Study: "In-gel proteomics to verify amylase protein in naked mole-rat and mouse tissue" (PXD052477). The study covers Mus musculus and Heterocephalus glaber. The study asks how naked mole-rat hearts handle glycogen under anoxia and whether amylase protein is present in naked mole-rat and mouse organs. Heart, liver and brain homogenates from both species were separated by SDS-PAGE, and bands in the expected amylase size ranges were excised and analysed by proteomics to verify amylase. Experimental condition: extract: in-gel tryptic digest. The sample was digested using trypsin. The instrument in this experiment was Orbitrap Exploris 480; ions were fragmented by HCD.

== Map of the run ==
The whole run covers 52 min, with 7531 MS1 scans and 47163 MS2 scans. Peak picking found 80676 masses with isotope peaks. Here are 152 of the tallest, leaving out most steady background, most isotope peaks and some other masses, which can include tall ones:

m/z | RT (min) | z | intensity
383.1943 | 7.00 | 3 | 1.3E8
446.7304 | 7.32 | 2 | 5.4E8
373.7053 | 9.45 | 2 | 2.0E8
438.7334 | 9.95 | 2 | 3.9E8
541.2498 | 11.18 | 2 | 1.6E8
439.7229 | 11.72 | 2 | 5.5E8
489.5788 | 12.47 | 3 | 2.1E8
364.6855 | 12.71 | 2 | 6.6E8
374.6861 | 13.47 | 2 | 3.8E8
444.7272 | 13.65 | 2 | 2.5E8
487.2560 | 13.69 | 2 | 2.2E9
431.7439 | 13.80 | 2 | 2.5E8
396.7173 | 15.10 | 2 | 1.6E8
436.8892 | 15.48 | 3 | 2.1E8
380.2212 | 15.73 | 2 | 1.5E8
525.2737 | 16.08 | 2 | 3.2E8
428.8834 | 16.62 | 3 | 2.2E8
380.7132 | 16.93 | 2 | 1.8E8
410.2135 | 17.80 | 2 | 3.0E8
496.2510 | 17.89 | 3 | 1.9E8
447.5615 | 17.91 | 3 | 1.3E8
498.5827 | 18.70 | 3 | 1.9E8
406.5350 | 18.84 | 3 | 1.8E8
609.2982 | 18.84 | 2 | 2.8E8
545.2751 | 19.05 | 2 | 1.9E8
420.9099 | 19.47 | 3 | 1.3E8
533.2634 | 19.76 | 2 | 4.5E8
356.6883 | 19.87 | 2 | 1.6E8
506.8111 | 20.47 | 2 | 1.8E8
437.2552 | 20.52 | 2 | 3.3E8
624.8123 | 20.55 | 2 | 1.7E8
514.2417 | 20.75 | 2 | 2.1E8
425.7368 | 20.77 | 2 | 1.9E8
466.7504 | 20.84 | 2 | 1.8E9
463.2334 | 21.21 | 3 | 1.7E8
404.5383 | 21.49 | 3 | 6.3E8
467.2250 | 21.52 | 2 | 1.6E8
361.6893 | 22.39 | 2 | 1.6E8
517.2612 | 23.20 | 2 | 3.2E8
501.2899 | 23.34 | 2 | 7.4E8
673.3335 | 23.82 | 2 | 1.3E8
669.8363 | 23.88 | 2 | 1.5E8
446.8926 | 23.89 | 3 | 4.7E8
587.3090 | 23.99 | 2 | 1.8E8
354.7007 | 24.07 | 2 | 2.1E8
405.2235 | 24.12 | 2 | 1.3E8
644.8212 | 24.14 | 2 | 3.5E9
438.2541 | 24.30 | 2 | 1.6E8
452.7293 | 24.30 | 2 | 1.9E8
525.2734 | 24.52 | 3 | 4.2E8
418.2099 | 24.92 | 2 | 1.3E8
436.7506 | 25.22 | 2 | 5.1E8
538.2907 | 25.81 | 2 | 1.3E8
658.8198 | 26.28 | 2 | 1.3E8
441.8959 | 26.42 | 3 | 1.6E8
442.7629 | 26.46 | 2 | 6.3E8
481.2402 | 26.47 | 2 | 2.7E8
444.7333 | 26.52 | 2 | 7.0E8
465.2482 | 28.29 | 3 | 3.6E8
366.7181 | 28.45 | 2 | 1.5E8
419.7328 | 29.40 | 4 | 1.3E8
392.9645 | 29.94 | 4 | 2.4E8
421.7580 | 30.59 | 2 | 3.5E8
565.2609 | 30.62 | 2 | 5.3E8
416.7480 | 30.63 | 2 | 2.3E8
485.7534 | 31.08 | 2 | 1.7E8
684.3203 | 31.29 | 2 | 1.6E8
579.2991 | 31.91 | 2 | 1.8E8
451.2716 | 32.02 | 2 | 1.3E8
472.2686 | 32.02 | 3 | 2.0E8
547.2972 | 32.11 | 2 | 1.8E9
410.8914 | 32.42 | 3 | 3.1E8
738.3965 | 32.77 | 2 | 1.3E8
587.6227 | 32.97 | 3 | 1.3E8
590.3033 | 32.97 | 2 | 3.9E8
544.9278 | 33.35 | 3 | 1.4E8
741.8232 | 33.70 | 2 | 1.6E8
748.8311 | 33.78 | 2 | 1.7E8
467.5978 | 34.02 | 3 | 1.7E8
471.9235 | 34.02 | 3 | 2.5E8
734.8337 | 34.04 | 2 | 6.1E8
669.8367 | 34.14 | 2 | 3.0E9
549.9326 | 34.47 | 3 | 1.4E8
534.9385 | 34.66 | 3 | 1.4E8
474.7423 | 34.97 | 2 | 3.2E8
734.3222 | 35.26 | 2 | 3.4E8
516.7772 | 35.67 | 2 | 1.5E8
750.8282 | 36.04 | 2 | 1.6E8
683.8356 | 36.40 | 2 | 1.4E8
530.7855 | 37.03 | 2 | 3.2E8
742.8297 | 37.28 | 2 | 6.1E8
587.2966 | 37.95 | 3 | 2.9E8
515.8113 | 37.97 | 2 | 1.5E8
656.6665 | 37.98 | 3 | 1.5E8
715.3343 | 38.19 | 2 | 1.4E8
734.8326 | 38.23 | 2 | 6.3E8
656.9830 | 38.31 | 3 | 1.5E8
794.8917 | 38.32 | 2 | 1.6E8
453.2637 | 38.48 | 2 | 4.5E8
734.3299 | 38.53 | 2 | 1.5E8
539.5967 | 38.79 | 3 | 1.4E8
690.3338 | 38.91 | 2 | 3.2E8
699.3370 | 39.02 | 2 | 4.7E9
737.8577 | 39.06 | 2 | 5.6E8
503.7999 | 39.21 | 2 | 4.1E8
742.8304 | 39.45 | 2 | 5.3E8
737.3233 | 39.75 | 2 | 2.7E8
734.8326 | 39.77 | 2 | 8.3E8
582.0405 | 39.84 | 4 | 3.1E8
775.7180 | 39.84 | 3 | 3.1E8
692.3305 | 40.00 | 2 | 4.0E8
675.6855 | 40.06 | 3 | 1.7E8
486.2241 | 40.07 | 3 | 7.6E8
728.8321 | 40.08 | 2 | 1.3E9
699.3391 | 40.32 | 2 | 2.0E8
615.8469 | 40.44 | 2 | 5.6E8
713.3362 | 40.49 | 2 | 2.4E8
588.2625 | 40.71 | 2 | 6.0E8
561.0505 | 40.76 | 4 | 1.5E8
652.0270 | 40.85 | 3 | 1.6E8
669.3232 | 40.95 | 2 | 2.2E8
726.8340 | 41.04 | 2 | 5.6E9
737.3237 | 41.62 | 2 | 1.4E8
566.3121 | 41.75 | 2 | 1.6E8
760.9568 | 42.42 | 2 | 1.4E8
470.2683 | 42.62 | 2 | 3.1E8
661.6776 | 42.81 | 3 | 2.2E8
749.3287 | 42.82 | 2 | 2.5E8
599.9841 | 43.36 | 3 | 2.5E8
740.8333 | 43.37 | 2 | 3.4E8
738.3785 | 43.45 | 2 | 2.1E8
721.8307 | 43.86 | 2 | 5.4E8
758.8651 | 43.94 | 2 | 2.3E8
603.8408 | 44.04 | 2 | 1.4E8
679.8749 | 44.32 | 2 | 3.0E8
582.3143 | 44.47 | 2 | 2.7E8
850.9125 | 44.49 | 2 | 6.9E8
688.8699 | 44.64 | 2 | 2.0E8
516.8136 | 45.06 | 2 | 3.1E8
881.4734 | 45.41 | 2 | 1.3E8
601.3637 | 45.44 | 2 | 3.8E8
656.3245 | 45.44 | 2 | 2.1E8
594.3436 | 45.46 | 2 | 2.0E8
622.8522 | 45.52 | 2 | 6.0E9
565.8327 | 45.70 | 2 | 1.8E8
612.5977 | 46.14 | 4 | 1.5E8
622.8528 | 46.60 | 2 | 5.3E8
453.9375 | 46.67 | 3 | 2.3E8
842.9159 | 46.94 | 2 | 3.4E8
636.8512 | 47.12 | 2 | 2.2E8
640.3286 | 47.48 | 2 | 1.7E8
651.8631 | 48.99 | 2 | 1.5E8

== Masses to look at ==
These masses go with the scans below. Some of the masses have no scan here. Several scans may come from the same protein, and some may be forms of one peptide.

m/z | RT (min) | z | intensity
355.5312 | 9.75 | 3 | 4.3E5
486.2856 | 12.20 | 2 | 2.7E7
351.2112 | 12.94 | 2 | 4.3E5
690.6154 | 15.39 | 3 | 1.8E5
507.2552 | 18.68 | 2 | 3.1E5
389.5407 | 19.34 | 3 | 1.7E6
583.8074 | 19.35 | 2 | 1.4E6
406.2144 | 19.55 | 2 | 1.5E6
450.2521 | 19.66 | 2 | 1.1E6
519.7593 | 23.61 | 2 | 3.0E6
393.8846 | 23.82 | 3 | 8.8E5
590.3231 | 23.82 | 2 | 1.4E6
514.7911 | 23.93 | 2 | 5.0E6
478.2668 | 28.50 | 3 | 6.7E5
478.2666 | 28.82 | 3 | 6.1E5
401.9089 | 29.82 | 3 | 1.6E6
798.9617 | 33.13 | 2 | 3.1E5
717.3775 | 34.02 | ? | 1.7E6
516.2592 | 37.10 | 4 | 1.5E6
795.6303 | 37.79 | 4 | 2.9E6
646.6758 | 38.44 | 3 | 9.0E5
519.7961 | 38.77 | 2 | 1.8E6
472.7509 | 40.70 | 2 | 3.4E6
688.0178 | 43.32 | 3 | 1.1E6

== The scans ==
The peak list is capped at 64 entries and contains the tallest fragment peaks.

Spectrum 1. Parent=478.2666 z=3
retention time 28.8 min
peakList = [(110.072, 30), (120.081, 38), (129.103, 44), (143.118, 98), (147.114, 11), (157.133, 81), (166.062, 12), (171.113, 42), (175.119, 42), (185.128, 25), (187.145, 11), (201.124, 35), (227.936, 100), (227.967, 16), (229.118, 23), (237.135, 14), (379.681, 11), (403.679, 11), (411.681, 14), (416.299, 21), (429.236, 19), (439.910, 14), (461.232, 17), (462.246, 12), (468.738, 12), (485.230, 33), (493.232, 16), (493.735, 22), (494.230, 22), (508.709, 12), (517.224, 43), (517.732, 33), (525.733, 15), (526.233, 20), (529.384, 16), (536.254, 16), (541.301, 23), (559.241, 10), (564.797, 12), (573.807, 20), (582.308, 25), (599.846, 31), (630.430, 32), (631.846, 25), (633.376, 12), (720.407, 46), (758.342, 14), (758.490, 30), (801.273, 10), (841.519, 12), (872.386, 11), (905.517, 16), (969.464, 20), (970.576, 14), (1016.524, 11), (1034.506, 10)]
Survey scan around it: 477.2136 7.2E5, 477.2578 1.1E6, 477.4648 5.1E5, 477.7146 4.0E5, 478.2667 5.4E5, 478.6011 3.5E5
ID: AVVEEM[Oxidation]QTLLKR
Conf.: high, 99%
Also possible: none found
Marked peaks: 143.12 a2; 171.11 b2; 175.12 y1; 416.30 y3; 529.38 y4; 582.31 y9(2+); 599.85 y10-64(2+); 630.43 y5; 631.85 y10(2+); 758.49 y6; 905.52 y7; 970.58 y8-64

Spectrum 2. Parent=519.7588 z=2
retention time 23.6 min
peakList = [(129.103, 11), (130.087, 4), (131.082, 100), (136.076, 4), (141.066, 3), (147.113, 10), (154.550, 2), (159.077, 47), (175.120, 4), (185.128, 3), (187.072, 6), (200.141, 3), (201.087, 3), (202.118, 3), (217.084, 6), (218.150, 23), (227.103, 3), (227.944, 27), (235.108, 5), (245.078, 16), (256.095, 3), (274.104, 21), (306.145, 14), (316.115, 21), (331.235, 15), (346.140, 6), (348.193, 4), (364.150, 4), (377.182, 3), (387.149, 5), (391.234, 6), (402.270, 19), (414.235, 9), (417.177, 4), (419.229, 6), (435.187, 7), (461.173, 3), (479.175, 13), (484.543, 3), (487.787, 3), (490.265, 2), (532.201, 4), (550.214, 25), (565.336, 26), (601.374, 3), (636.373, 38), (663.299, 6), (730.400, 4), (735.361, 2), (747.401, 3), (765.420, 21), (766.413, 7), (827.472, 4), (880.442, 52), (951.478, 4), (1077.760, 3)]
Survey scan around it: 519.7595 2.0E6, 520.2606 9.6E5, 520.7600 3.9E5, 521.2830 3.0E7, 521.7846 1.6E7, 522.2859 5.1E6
ID: SADEAYAIAK
Conf.: high, 99%
Also possible: none found
Marked peaks: 129.10 y1-18; 130.09 y1-17; 131.08 a2; 136.08 imm(Y); 141.07 b2-18; 147.11 y1; 159.08 b2; 185.13 internal AI; 187.07 internal AD; 200.14 y2-18; 201.09 internal EA; 217.08 internal DE-28; 218.15 y2; 235.11 internal AY; 245.08 internal DE; 256.10 b3-18; 274.10 b3; 306.15 internal AYA; 316.12 internal ADE; 331.24 y3; 346.14 internal EAY-18; 348.19 internal YAI; 364.15 internal EAY; 387.15 internal ADEA; 402.27 y4; 419.23 internal AYAI; 435.19 internal EAYA; 479.18 internal DEAY; 565.34 y5; 636.37 y6; 747.40 y7-18; 765.42 y7; 880.44 y8; 951.48 y9

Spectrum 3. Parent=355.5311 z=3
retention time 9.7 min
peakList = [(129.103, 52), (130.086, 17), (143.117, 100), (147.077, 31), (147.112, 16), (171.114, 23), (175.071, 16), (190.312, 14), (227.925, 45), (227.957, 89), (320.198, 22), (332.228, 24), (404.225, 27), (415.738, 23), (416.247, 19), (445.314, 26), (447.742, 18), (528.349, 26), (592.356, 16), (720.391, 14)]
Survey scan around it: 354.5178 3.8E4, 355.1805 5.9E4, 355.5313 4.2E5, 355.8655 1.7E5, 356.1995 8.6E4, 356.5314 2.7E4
ID: AVSSQM[Oxidation]IGKK
Conf.: high, 99%
Also possible: none found
Marked peaks: 129.10 y1-18; 130.09 y1-17; 143.12 a2; 147.08 internal SS-28; 147.11 y1; 171.11 b2; 175.07 internal SS; 332.23 y3; 404.23 y7(2+); 415.74 y8-64(2+); 445.31 y4; 447.74 y8(2+); 528.35 y5-64; 592.36 y5

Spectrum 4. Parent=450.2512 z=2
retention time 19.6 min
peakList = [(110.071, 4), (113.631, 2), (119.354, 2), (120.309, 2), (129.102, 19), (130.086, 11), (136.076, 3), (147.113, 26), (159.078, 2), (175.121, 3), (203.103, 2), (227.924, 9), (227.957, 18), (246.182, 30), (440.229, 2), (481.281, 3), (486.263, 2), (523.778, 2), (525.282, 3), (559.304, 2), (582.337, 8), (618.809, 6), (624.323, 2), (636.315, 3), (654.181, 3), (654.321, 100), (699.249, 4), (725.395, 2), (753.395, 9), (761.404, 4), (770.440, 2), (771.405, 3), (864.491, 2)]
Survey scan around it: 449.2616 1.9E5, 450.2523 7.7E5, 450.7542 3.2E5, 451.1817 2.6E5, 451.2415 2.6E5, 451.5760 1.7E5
ID: [Acetyl]-SGPRVDVK
Conf.: medium, 70%
Also possible: none found
Marked peaks: 129.10 y1-18; 130.09 y1-17; 147.11 y1; 159.08 a2; 246.18 y2; 440.23 b4; 636.32 b6-18; 654.32 b6; 725.40 a7; 753.40 b7; 770.44 y7

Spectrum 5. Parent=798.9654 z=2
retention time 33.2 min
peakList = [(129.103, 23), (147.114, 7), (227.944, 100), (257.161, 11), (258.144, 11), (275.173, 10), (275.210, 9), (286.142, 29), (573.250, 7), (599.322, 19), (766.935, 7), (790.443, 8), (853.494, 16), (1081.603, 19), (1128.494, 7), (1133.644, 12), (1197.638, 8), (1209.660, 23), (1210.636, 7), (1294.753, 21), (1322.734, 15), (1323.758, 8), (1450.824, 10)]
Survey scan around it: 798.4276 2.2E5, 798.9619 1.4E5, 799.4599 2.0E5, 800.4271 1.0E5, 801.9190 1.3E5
ID: not identified

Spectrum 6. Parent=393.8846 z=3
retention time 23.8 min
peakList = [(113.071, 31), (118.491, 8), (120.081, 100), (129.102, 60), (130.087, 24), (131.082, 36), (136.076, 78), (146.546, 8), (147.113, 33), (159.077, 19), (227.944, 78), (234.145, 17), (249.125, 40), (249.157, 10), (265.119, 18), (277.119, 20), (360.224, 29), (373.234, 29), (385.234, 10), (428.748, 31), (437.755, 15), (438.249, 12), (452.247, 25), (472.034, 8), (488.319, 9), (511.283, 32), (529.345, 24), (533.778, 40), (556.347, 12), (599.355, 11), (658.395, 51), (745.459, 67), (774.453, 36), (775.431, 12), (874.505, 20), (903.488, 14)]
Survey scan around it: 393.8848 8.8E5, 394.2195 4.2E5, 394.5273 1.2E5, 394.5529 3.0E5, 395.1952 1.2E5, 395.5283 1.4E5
ID: GTFESGLKGGVK
Conf.: high, 99%
Also possible: none found
Marked peaks: 120.08 imm(F); 129.10 y1-18; 130.09 y1-17; 131.08 a2; 147.11 y1; 159.08 b2; 249.13 internal TF; 277.12 internal FE; 360.22 y4; 373.23 y8(2+); 428.75 y9-18(2+); 437.76 y9(2+); 488.32 y5; 511.28 y10(2+); 745.46 y8; 874.51 y9

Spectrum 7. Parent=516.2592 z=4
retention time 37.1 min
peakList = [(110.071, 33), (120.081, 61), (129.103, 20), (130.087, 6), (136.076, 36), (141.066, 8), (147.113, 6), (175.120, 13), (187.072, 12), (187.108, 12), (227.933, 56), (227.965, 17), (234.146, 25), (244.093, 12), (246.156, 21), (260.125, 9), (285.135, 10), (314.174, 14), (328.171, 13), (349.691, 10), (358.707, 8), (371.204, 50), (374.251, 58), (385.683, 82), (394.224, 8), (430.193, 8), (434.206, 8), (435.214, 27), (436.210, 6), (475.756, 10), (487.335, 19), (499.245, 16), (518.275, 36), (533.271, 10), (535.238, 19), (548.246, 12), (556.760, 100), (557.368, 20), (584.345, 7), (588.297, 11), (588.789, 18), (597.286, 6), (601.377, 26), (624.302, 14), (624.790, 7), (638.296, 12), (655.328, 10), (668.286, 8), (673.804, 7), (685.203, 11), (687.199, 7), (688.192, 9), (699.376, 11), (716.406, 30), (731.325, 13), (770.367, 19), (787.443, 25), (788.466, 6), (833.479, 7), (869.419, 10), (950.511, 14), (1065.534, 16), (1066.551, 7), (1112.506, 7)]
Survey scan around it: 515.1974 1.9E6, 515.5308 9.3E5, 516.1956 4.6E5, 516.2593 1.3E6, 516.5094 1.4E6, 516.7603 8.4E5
ID: RVDFHDVQDYADNIKAR
Conf.: high, 99%
Also possible: none found
Marked peaks: 110.07 imm(H); 120.08 b2-17(2+); 136.08 imm(Y); 175.12 y1; 187.07 internal AD; 244.09 internal QD; 246.16 y2; 285.14 internal FH; 328.17 b5(2+); 358.71 y6(2+); 371.20 b3; 374.25 y3; 385.68 b6(2+); 394.22 y7(2+); 435.21 b7(2+); 475.76 y8(2+); 487.34 y4; 499.25 b8(2+); 518.28 b4; 533.27 y9(2+); 548.25 b9-17(2+); 556.76 b9(2+); 584.35 y5-17; 588.30 y10-18(2+); 588.79 y10-17(2+); 601.38 y5; 638.30 b10(2+); 655.33 b5; 673.80 b11(2+); 699.38 y6-17; 716.41 y6; 731.33 b12(2+); 770.37 b6; 787.44 y7; 869.42 b7; 950.51 y8; 1065.53 y9; 1112.51 b9

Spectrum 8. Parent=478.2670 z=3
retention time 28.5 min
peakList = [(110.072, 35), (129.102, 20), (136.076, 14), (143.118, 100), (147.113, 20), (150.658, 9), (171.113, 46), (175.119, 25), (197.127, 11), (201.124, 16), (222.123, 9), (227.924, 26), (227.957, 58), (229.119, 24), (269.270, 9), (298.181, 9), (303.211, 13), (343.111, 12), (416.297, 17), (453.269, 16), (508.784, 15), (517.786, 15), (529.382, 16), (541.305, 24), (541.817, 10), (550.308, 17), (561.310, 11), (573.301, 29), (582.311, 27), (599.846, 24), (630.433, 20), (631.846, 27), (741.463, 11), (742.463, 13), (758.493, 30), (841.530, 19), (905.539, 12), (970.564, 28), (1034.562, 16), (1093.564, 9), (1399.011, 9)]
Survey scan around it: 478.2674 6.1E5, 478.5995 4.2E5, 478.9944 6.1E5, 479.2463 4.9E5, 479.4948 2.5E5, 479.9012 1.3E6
Same precursor as scan 1 and at about the same time. Recurring here: scan 1's b2, y1, y3, y4, y5, y6, y9(2+) and y10(2+).
ID: AVVEEM[Oxidation]QTLLKR
Conf.: high, 99%
Also possible: none found
Marked peaks: 143.12 a2; 171.11 b2; 175.12 y1; 201.12 internal VE-28; 229.12 internal VE; 303.21 y2; 416.30 y3; 453.27 y7(2+); 508.78 y8-18(2+); 517.79 y8(2+); 529.38 y4; 550.31 y9-64(2+); 573.30 y9-18(2+); 582.31 y9(2+); 599.85 y10-64(2+); 630.43 y5; 631.85 y10(2+); 741.46 y6-17; 758.49 y6; 841.53 y7-64; 905.54 y7; 1034.56 y8

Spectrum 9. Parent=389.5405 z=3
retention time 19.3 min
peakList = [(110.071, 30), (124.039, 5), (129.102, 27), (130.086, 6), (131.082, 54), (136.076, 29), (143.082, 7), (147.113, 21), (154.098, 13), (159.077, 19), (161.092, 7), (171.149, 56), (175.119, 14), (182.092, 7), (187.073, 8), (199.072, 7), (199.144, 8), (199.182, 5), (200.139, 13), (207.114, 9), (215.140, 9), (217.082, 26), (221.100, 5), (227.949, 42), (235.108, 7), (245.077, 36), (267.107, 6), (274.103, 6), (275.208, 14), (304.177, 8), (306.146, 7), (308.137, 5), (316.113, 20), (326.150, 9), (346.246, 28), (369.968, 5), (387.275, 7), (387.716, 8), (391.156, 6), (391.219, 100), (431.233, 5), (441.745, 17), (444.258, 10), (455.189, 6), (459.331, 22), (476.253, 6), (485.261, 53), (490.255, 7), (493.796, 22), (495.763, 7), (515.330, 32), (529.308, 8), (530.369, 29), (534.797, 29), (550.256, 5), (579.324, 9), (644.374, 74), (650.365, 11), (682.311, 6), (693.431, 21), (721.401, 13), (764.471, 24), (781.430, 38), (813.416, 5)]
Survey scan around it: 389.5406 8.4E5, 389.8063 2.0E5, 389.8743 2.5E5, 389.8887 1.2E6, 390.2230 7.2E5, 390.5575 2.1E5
Compared with scan 2, this peptide measures about 128.10 Da heavier. The peaks in common include that scan's b2, b3 and y1. Moved by the same mass: that scan's y2 to 346.25 (y3 here), y3 to 459.33 (y4 here), y4 to 530.37 (y5 here), y5 to 693.43 (y6 here), y6 to 764.47 (y7 here).
ID: SADEAYAIAKK
Conf.: high, 99%
Also possible: none found
Marked peaks: 129.10 y1-18; 130.09 y1-17; 131.08 a2; 136.08 imm(Y); 147.11 y1; 159.08 b2; 274.10 b3; 275.21 y2; 306.15 internal AYA; 316.11 internal ADE; 346.25 y3; 459.33 y4; 495.76 y9-18(2+); 530.37 y5; 693.43 y6; 764.47 y7

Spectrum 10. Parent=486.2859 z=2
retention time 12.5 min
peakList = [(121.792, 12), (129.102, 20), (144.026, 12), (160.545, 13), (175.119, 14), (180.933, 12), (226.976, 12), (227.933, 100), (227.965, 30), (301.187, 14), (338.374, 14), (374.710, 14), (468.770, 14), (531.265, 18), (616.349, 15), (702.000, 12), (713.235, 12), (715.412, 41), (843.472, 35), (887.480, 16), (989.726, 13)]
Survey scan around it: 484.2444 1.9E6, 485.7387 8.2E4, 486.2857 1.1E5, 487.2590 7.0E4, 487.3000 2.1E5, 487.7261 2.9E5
ID: unidentified

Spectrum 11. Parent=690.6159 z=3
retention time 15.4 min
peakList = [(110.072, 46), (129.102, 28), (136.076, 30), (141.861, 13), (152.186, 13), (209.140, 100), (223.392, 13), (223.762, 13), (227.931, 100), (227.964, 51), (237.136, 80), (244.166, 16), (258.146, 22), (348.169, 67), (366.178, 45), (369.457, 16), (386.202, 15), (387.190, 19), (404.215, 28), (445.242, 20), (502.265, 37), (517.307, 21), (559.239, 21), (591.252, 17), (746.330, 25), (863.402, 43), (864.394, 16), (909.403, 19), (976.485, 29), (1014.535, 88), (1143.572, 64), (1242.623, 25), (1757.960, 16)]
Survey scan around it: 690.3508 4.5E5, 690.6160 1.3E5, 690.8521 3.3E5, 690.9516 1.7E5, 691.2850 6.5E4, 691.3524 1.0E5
ID: KEEEEEEEEYDEGSNPK
Conf.: fairly high, 90%
Also possible: none found
Marked peaks: 129.10 y1-18; 136.08 imm(Y); 244.17 y2; 258.15 b2; 387.19 b3; 445.24 y4; 502.27 y5; 746.33 y7; 909.40 y8
Likely co-fragmented peptide: HVEPNNTAIQEK (2+), giving 237.14 b2; 366.18 b3; 404.22 y3; 863.40 b8; 976.49 b9; 1143.57 y10

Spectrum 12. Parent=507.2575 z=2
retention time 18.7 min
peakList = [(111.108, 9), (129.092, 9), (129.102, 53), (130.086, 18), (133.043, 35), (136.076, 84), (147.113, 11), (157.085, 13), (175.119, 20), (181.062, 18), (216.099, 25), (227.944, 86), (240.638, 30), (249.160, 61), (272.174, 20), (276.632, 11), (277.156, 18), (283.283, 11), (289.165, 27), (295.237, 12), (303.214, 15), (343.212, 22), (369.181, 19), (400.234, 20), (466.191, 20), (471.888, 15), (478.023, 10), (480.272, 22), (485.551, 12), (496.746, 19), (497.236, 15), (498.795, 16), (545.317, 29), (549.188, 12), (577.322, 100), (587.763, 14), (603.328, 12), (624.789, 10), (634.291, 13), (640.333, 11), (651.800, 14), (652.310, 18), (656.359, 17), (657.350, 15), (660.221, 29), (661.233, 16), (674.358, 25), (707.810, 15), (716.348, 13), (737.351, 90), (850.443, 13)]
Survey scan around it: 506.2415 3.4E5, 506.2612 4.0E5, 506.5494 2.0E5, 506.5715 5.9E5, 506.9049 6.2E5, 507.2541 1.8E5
ID: YIC[Carbamidomethyl]PHAPR
Conf.: fairly high, 90%
Also possible: none found
Marked peaks: 133.04 imm(C(cam)); 136.08 imm(Y); 175.12 y1; 240.64 y4(2+); 249.16 a2; 272.17 y2; 277.16 b2; 289.17 y5(2+); 343.21 y3; 369.18 y6(2+); 466.19 internal C[Carbamidomethyl]PHA; 480.27 y4; 577.32 y5; 737.35 y6; 850.44 y7

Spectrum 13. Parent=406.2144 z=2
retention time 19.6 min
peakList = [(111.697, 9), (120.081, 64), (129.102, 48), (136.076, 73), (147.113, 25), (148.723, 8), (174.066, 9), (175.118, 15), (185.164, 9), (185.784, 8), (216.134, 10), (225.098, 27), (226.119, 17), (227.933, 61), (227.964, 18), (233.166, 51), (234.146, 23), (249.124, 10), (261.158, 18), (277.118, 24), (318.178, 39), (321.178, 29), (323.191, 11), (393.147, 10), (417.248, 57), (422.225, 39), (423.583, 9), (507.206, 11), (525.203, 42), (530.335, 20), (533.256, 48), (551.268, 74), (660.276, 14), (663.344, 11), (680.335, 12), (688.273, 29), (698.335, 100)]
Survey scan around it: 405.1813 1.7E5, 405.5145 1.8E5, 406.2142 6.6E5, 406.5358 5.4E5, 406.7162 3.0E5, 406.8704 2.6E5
ID: LFETSSK
Conf.: high, 98%
Also possible: none found
Marked peaks: 120.08 imm(F); 129.10 y1-18; 147.11 y1; 216.13 y2-18; 233.17 a2; 234.15 y2; 249.12 internal FE-28; 261.16 b2; 277.12 internal FE; 321.18 y3; 422.23 y4; 533.26 y5-18; 551.27 y5; 680.34 y6-18; 698.34 y6
Likely co-fragmented peptide: SHGQDYLVGNK (3+), giving 225.10 b2; 318.18 y3; 417.25 y4; 525.20 b5; 530.34 y5; 688.27 b6

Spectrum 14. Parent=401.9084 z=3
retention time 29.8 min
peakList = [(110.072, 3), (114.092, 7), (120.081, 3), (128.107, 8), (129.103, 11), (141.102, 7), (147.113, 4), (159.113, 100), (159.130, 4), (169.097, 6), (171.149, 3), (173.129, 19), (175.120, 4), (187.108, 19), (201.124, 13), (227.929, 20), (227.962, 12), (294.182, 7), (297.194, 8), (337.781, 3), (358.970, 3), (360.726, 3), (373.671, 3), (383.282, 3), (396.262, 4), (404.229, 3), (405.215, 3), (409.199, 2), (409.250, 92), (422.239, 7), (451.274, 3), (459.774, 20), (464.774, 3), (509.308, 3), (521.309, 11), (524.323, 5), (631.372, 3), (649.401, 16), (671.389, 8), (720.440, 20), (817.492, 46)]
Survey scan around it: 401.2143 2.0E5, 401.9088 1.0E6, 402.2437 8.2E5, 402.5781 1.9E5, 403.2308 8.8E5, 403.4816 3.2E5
ID: SVVTPAKVQFK
Conf.: high, 99%
Also possible: none found
Marked peaks: 120.08 imm(F); 129.10 y1-18; 147.11 y1; 159.11 a2; 169.10 b2-18; 173.13 internal VT-28; 187.11 b2; 201.12 internal VT; 294.18 y2; 297.19 internal PAK; 360.73 y6(2+); 396.26 internal PAKV; 404.23 y3-18; 405.22 y3-17; 409.25 y7(2+); 422.24 y3; 459.77 y8(2+); 509.31 y9(2+); 521.31 y4; 524.32 internal PAKVQ; 649.40 y5; 671.39 internal PAKVQF; 720.44 y6; 817.49 y7

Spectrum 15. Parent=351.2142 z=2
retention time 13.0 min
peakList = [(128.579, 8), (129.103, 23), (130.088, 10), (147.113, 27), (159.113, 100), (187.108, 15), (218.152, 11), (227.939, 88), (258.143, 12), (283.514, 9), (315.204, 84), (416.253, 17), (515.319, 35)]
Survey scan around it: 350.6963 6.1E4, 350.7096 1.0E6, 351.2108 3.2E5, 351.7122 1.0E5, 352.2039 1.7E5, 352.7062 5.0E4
Compared with scan 14, the neutral mass is about 502.29 Da lighter. Shared peaks include that scan's b2 and y1. Shifted by that mass: that scan's y6 to 218.15 (y2 here), y7 to 315.20 (y3 here).
ID: SVVTPAK
Conf.: high, 99%
Also possible: none found
Marked peaks: 129.10 y1-18; 130.09 y1-17; 147.11 y1; 159.11 a2; 187.11 b2; 218.15 y2; 315.20 y3; 416.25 y4; 515.32 y5

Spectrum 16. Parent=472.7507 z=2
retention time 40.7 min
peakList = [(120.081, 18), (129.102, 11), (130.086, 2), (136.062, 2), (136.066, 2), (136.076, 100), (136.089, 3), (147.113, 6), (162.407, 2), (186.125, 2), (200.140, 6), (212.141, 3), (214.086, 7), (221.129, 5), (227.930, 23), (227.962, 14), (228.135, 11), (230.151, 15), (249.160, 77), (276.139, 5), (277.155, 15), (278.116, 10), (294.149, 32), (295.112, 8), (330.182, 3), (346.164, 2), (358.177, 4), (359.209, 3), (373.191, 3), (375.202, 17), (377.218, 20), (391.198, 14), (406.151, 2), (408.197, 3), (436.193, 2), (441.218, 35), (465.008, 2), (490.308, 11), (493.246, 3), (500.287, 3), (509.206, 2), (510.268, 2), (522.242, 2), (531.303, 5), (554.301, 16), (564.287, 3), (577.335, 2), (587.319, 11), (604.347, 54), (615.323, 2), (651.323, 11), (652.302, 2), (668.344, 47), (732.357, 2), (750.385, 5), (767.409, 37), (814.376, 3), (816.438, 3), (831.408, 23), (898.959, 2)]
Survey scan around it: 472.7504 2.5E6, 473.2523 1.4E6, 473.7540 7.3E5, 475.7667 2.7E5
ID: LYNLFM[Oxidation]K
Conf.: high, 99%
Also possible: none found
Marked peaks: 120.08 imm(F); 129.10 y1-18; 130.09 y1-17; 136.08 imm(Y); 147.11 y1; 200.14 internal NL-28; 228.14 internal NL; 230.15 y2-64; 249.16 a2; 276.14 y2-18; 277.16 b2; 278.12 internal YN; 294.15 y2; 295.11 internal FM[Oxidation]; 373.19 b3-18; 375.20 internal NLF; 377.22 y3-64; 391.20 b3; 408.20 internal LFM[Oxidation]; 441.22 y3; 522.24 internal NLFM[Oxidation]; 554.30 y4; 604.35 y5-64; 651.32 y5-17; 668.34 y5; 767.41 y6-64; 814.38 y6-17; 831.41 y6

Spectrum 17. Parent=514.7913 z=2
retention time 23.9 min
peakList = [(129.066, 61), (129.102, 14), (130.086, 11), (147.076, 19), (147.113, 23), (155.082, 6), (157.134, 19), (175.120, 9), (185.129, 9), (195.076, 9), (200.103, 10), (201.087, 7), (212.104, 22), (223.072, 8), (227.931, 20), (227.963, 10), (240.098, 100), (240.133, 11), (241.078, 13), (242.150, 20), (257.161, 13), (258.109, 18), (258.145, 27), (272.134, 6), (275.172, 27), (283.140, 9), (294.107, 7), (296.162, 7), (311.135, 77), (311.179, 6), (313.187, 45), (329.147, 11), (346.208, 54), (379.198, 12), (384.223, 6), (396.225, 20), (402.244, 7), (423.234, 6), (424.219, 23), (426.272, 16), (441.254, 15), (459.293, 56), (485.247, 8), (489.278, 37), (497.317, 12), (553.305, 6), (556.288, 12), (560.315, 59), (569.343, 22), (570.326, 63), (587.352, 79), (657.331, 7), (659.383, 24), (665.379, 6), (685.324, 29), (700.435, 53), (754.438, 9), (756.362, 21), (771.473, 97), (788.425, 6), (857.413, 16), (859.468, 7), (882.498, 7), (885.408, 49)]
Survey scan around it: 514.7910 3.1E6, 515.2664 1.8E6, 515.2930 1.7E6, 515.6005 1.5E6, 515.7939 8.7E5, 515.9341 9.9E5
ID: EQAIQLAQK
Conf.: high, 99%
Also possible: none found
Marked peaks: 129.10 y1-18; 130.09 y1-17; 147.11 y1; 157.13 internal AI-28; 185.13 internal AI; 200.10 internal QA; 240.10 b2-18; 242.15 internal IQ; 257.16 y2-18; 258.11 b2; 258.15 y2-17; 275.17 y2; 311.14 b3-18; 313.19 internal QAI; 329.15 b3; 346.21 y3; 424.22 b4-18; 426.27 internal AIQL; 459.29 y4; 570.33 y5-17; 587.35 y5; 700.44 y6; 771.47 y7; 882.50 y8-17

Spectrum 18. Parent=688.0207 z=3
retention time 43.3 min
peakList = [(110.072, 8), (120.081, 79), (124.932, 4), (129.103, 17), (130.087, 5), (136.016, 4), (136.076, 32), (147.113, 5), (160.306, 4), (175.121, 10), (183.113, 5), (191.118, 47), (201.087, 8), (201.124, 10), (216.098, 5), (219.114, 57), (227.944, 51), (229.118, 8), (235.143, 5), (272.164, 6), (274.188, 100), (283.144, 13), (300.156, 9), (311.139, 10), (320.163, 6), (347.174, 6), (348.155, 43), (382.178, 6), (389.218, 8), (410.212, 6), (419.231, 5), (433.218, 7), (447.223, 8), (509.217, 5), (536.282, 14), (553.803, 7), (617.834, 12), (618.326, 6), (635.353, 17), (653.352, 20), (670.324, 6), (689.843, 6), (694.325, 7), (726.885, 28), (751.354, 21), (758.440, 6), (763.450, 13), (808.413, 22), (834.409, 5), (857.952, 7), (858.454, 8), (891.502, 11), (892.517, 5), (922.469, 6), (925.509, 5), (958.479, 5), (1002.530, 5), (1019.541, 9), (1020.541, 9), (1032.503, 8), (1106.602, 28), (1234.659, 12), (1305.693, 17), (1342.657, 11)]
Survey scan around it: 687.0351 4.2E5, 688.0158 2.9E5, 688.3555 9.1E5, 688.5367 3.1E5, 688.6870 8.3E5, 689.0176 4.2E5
ID: FAEVYFAQSQQKVFDVR
Conf.: high, 99%
Also possible: none found
Marked peaks: 120.08 imm(F); 136.08 imm(Y); 175.12 y1; 191.12 a2; 201.09 internal AE; 201.12 internal EV-28; 216.10 internal QS; 219.11 b2; 229.12 internal EV; 274.19 y2; 283.14 internal YF-28; 300.16 internal AEV; 311.14 internal YF; 320.16 a3; 347.17 internal FAQ; 348.16 b3; 382.18 internal YFA; 389.22 y3; 410.21 internal VYF; 419.23 a4; 447.22 b4; 536.28 y4; 553.80 y9(2+); 617.83 y10(2+); 618.33 y5-17; 635.35 y5; 653.35 y11(2+); 726.89 y12(2+); 763.45 y6; 808.41 y13(2+); 857.95 y14(2+); 858.45 y14(2+) iso1; 891.50 y7; 922.47 y15(2+); 1002.53 y8-17; 1106.60 y9; 1234.66 y10; 1305.69 y11

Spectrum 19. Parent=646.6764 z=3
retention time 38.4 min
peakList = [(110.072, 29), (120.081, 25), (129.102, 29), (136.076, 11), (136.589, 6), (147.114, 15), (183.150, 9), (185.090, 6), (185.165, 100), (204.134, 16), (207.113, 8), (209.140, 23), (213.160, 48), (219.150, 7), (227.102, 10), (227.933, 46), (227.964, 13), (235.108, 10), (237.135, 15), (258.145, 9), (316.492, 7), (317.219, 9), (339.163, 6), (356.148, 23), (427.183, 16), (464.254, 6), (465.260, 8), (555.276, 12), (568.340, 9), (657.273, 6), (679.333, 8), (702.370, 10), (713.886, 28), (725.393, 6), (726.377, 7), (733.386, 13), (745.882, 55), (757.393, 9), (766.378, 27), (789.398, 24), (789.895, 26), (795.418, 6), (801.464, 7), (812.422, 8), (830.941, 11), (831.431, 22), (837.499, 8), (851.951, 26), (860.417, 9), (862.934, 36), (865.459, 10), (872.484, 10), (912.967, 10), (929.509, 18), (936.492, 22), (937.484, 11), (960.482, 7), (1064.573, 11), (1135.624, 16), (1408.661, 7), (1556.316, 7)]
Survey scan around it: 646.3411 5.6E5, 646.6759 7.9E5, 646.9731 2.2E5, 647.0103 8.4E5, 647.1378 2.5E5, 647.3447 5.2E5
ID: IVFSPEEAKAVSSQM[Oxidation]IGK isolated at M+1
Conf.: high, 99%
Also possible: none found
Marked peaks: 120.08 imm(F); 129.10 y1-18; 147.11 y1; 185.17 a2; 204.13 y2; 207.11 internal FS-28; 213.16 b2; 227.10 internal PE; 235.11 internal FS; 258.15 internal AVS; 317.22 y3; 356.15 internal PEE; 427.18 internal PEEA; 464.25 y4; 555.28 internal PEEAK; 713.89 y14-64(2+); 745.88 y14(2+); 766.38 y7; 789.40 y15(2+); 789.90 y15(2+) iso1; 862.93 y16(2+); 865.46 y8; 872.48 y9-64; 936.49 y9; 1064.57 y10; 1135.62 y11

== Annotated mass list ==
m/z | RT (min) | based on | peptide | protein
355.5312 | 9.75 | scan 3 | AVSSQM[Oxidation]IGKK | Sucla2
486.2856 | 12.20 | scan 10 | not assigned | -
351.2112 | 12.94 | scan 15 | SVVTPAK | LYPLA2
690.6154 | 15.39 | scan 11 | KEEEEEEEEYDEGSNPK | Mlec
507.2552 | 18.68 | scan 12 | YIC[Carbamidomethyl]PHAPR | LYPLA2
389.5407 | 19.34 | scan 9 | SADEAYAIAKK | Sucla2
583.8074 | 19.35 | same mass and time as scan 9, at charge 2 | SADEAYAIAKK | Sucla2
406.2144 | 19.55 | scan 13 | LFETSSK | Rab24
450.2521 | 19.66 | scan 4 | [Acetyl]-SGPRVDVK (uncertain) | Rab24, if the peptide is right
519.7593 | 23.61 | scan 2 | SADEAYAIAK | Sucla2
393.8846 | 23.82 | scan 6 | GTFESGLKGGVK | Sucla2
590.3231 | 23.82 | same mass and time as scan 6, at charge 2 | GTFESGLKGGVK | Sucla2
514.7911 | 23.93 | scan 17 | EQAIQLAQK | Sucla2
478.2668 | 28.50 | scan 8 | AVVEEM[Oxidation]QTLLKR | TBL2
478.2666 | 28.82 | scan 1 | AVVEEM[Oxidation]QTLLKR | TBL2
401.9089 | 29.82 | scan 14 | SVVTPAKVQFK | LYPLA2
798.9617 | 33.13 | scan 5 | not assigned | -
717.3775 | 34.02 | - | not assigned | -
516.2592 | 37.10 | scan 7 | RVDFHDVQDYADNIKAR | Rab24
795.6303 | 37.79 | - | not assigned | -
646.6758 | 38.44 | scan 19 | IVFSPEEAKAVSSQM[Oxidation]IGK isolated at M+1 | Sucla2
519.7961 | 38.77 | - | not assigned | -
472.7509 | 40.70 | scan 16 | LYNLFM[Oxidation]K | Sucla2
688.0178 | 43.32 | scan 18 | FAEVYFAQSQQKVFDVR | Mlec

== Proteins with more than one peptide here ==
- Scans 2, 3, 6, 9, 16, 17 and 19: 7 peptides of Succinate--CoA ligase [ADP-forming] subunit beta, mitochondrial (Sucla2, G5BTQ7, Heterocephalus glaber). These scans cover residues 79-89, 109-139, 217-225 and 243-249 of its 463 residues.
- Scans 7 and 13: 2 peptides of Ras-related protein Rab-24 (Rab24, G5BQ02, Heterocephalus glaber). These scans cover residues 133-156 of its 203 residues. Scan 4 may belong here too.
- Scans 11 and 18: 2 peptides of Malectin (Mlec, A0AAX6P4J0, Heterocephalus glaber). These scans cover residues 123-139 and 226-242 of its 288 residues.
- Scans 12, 14 and 15: 3 peptides of palmitoyl-protein hydrolase (LYPLA2, G5BHY2, Heterocephalus glaber). These scans cover residues 54-61 and 193-203 of its 231 residues.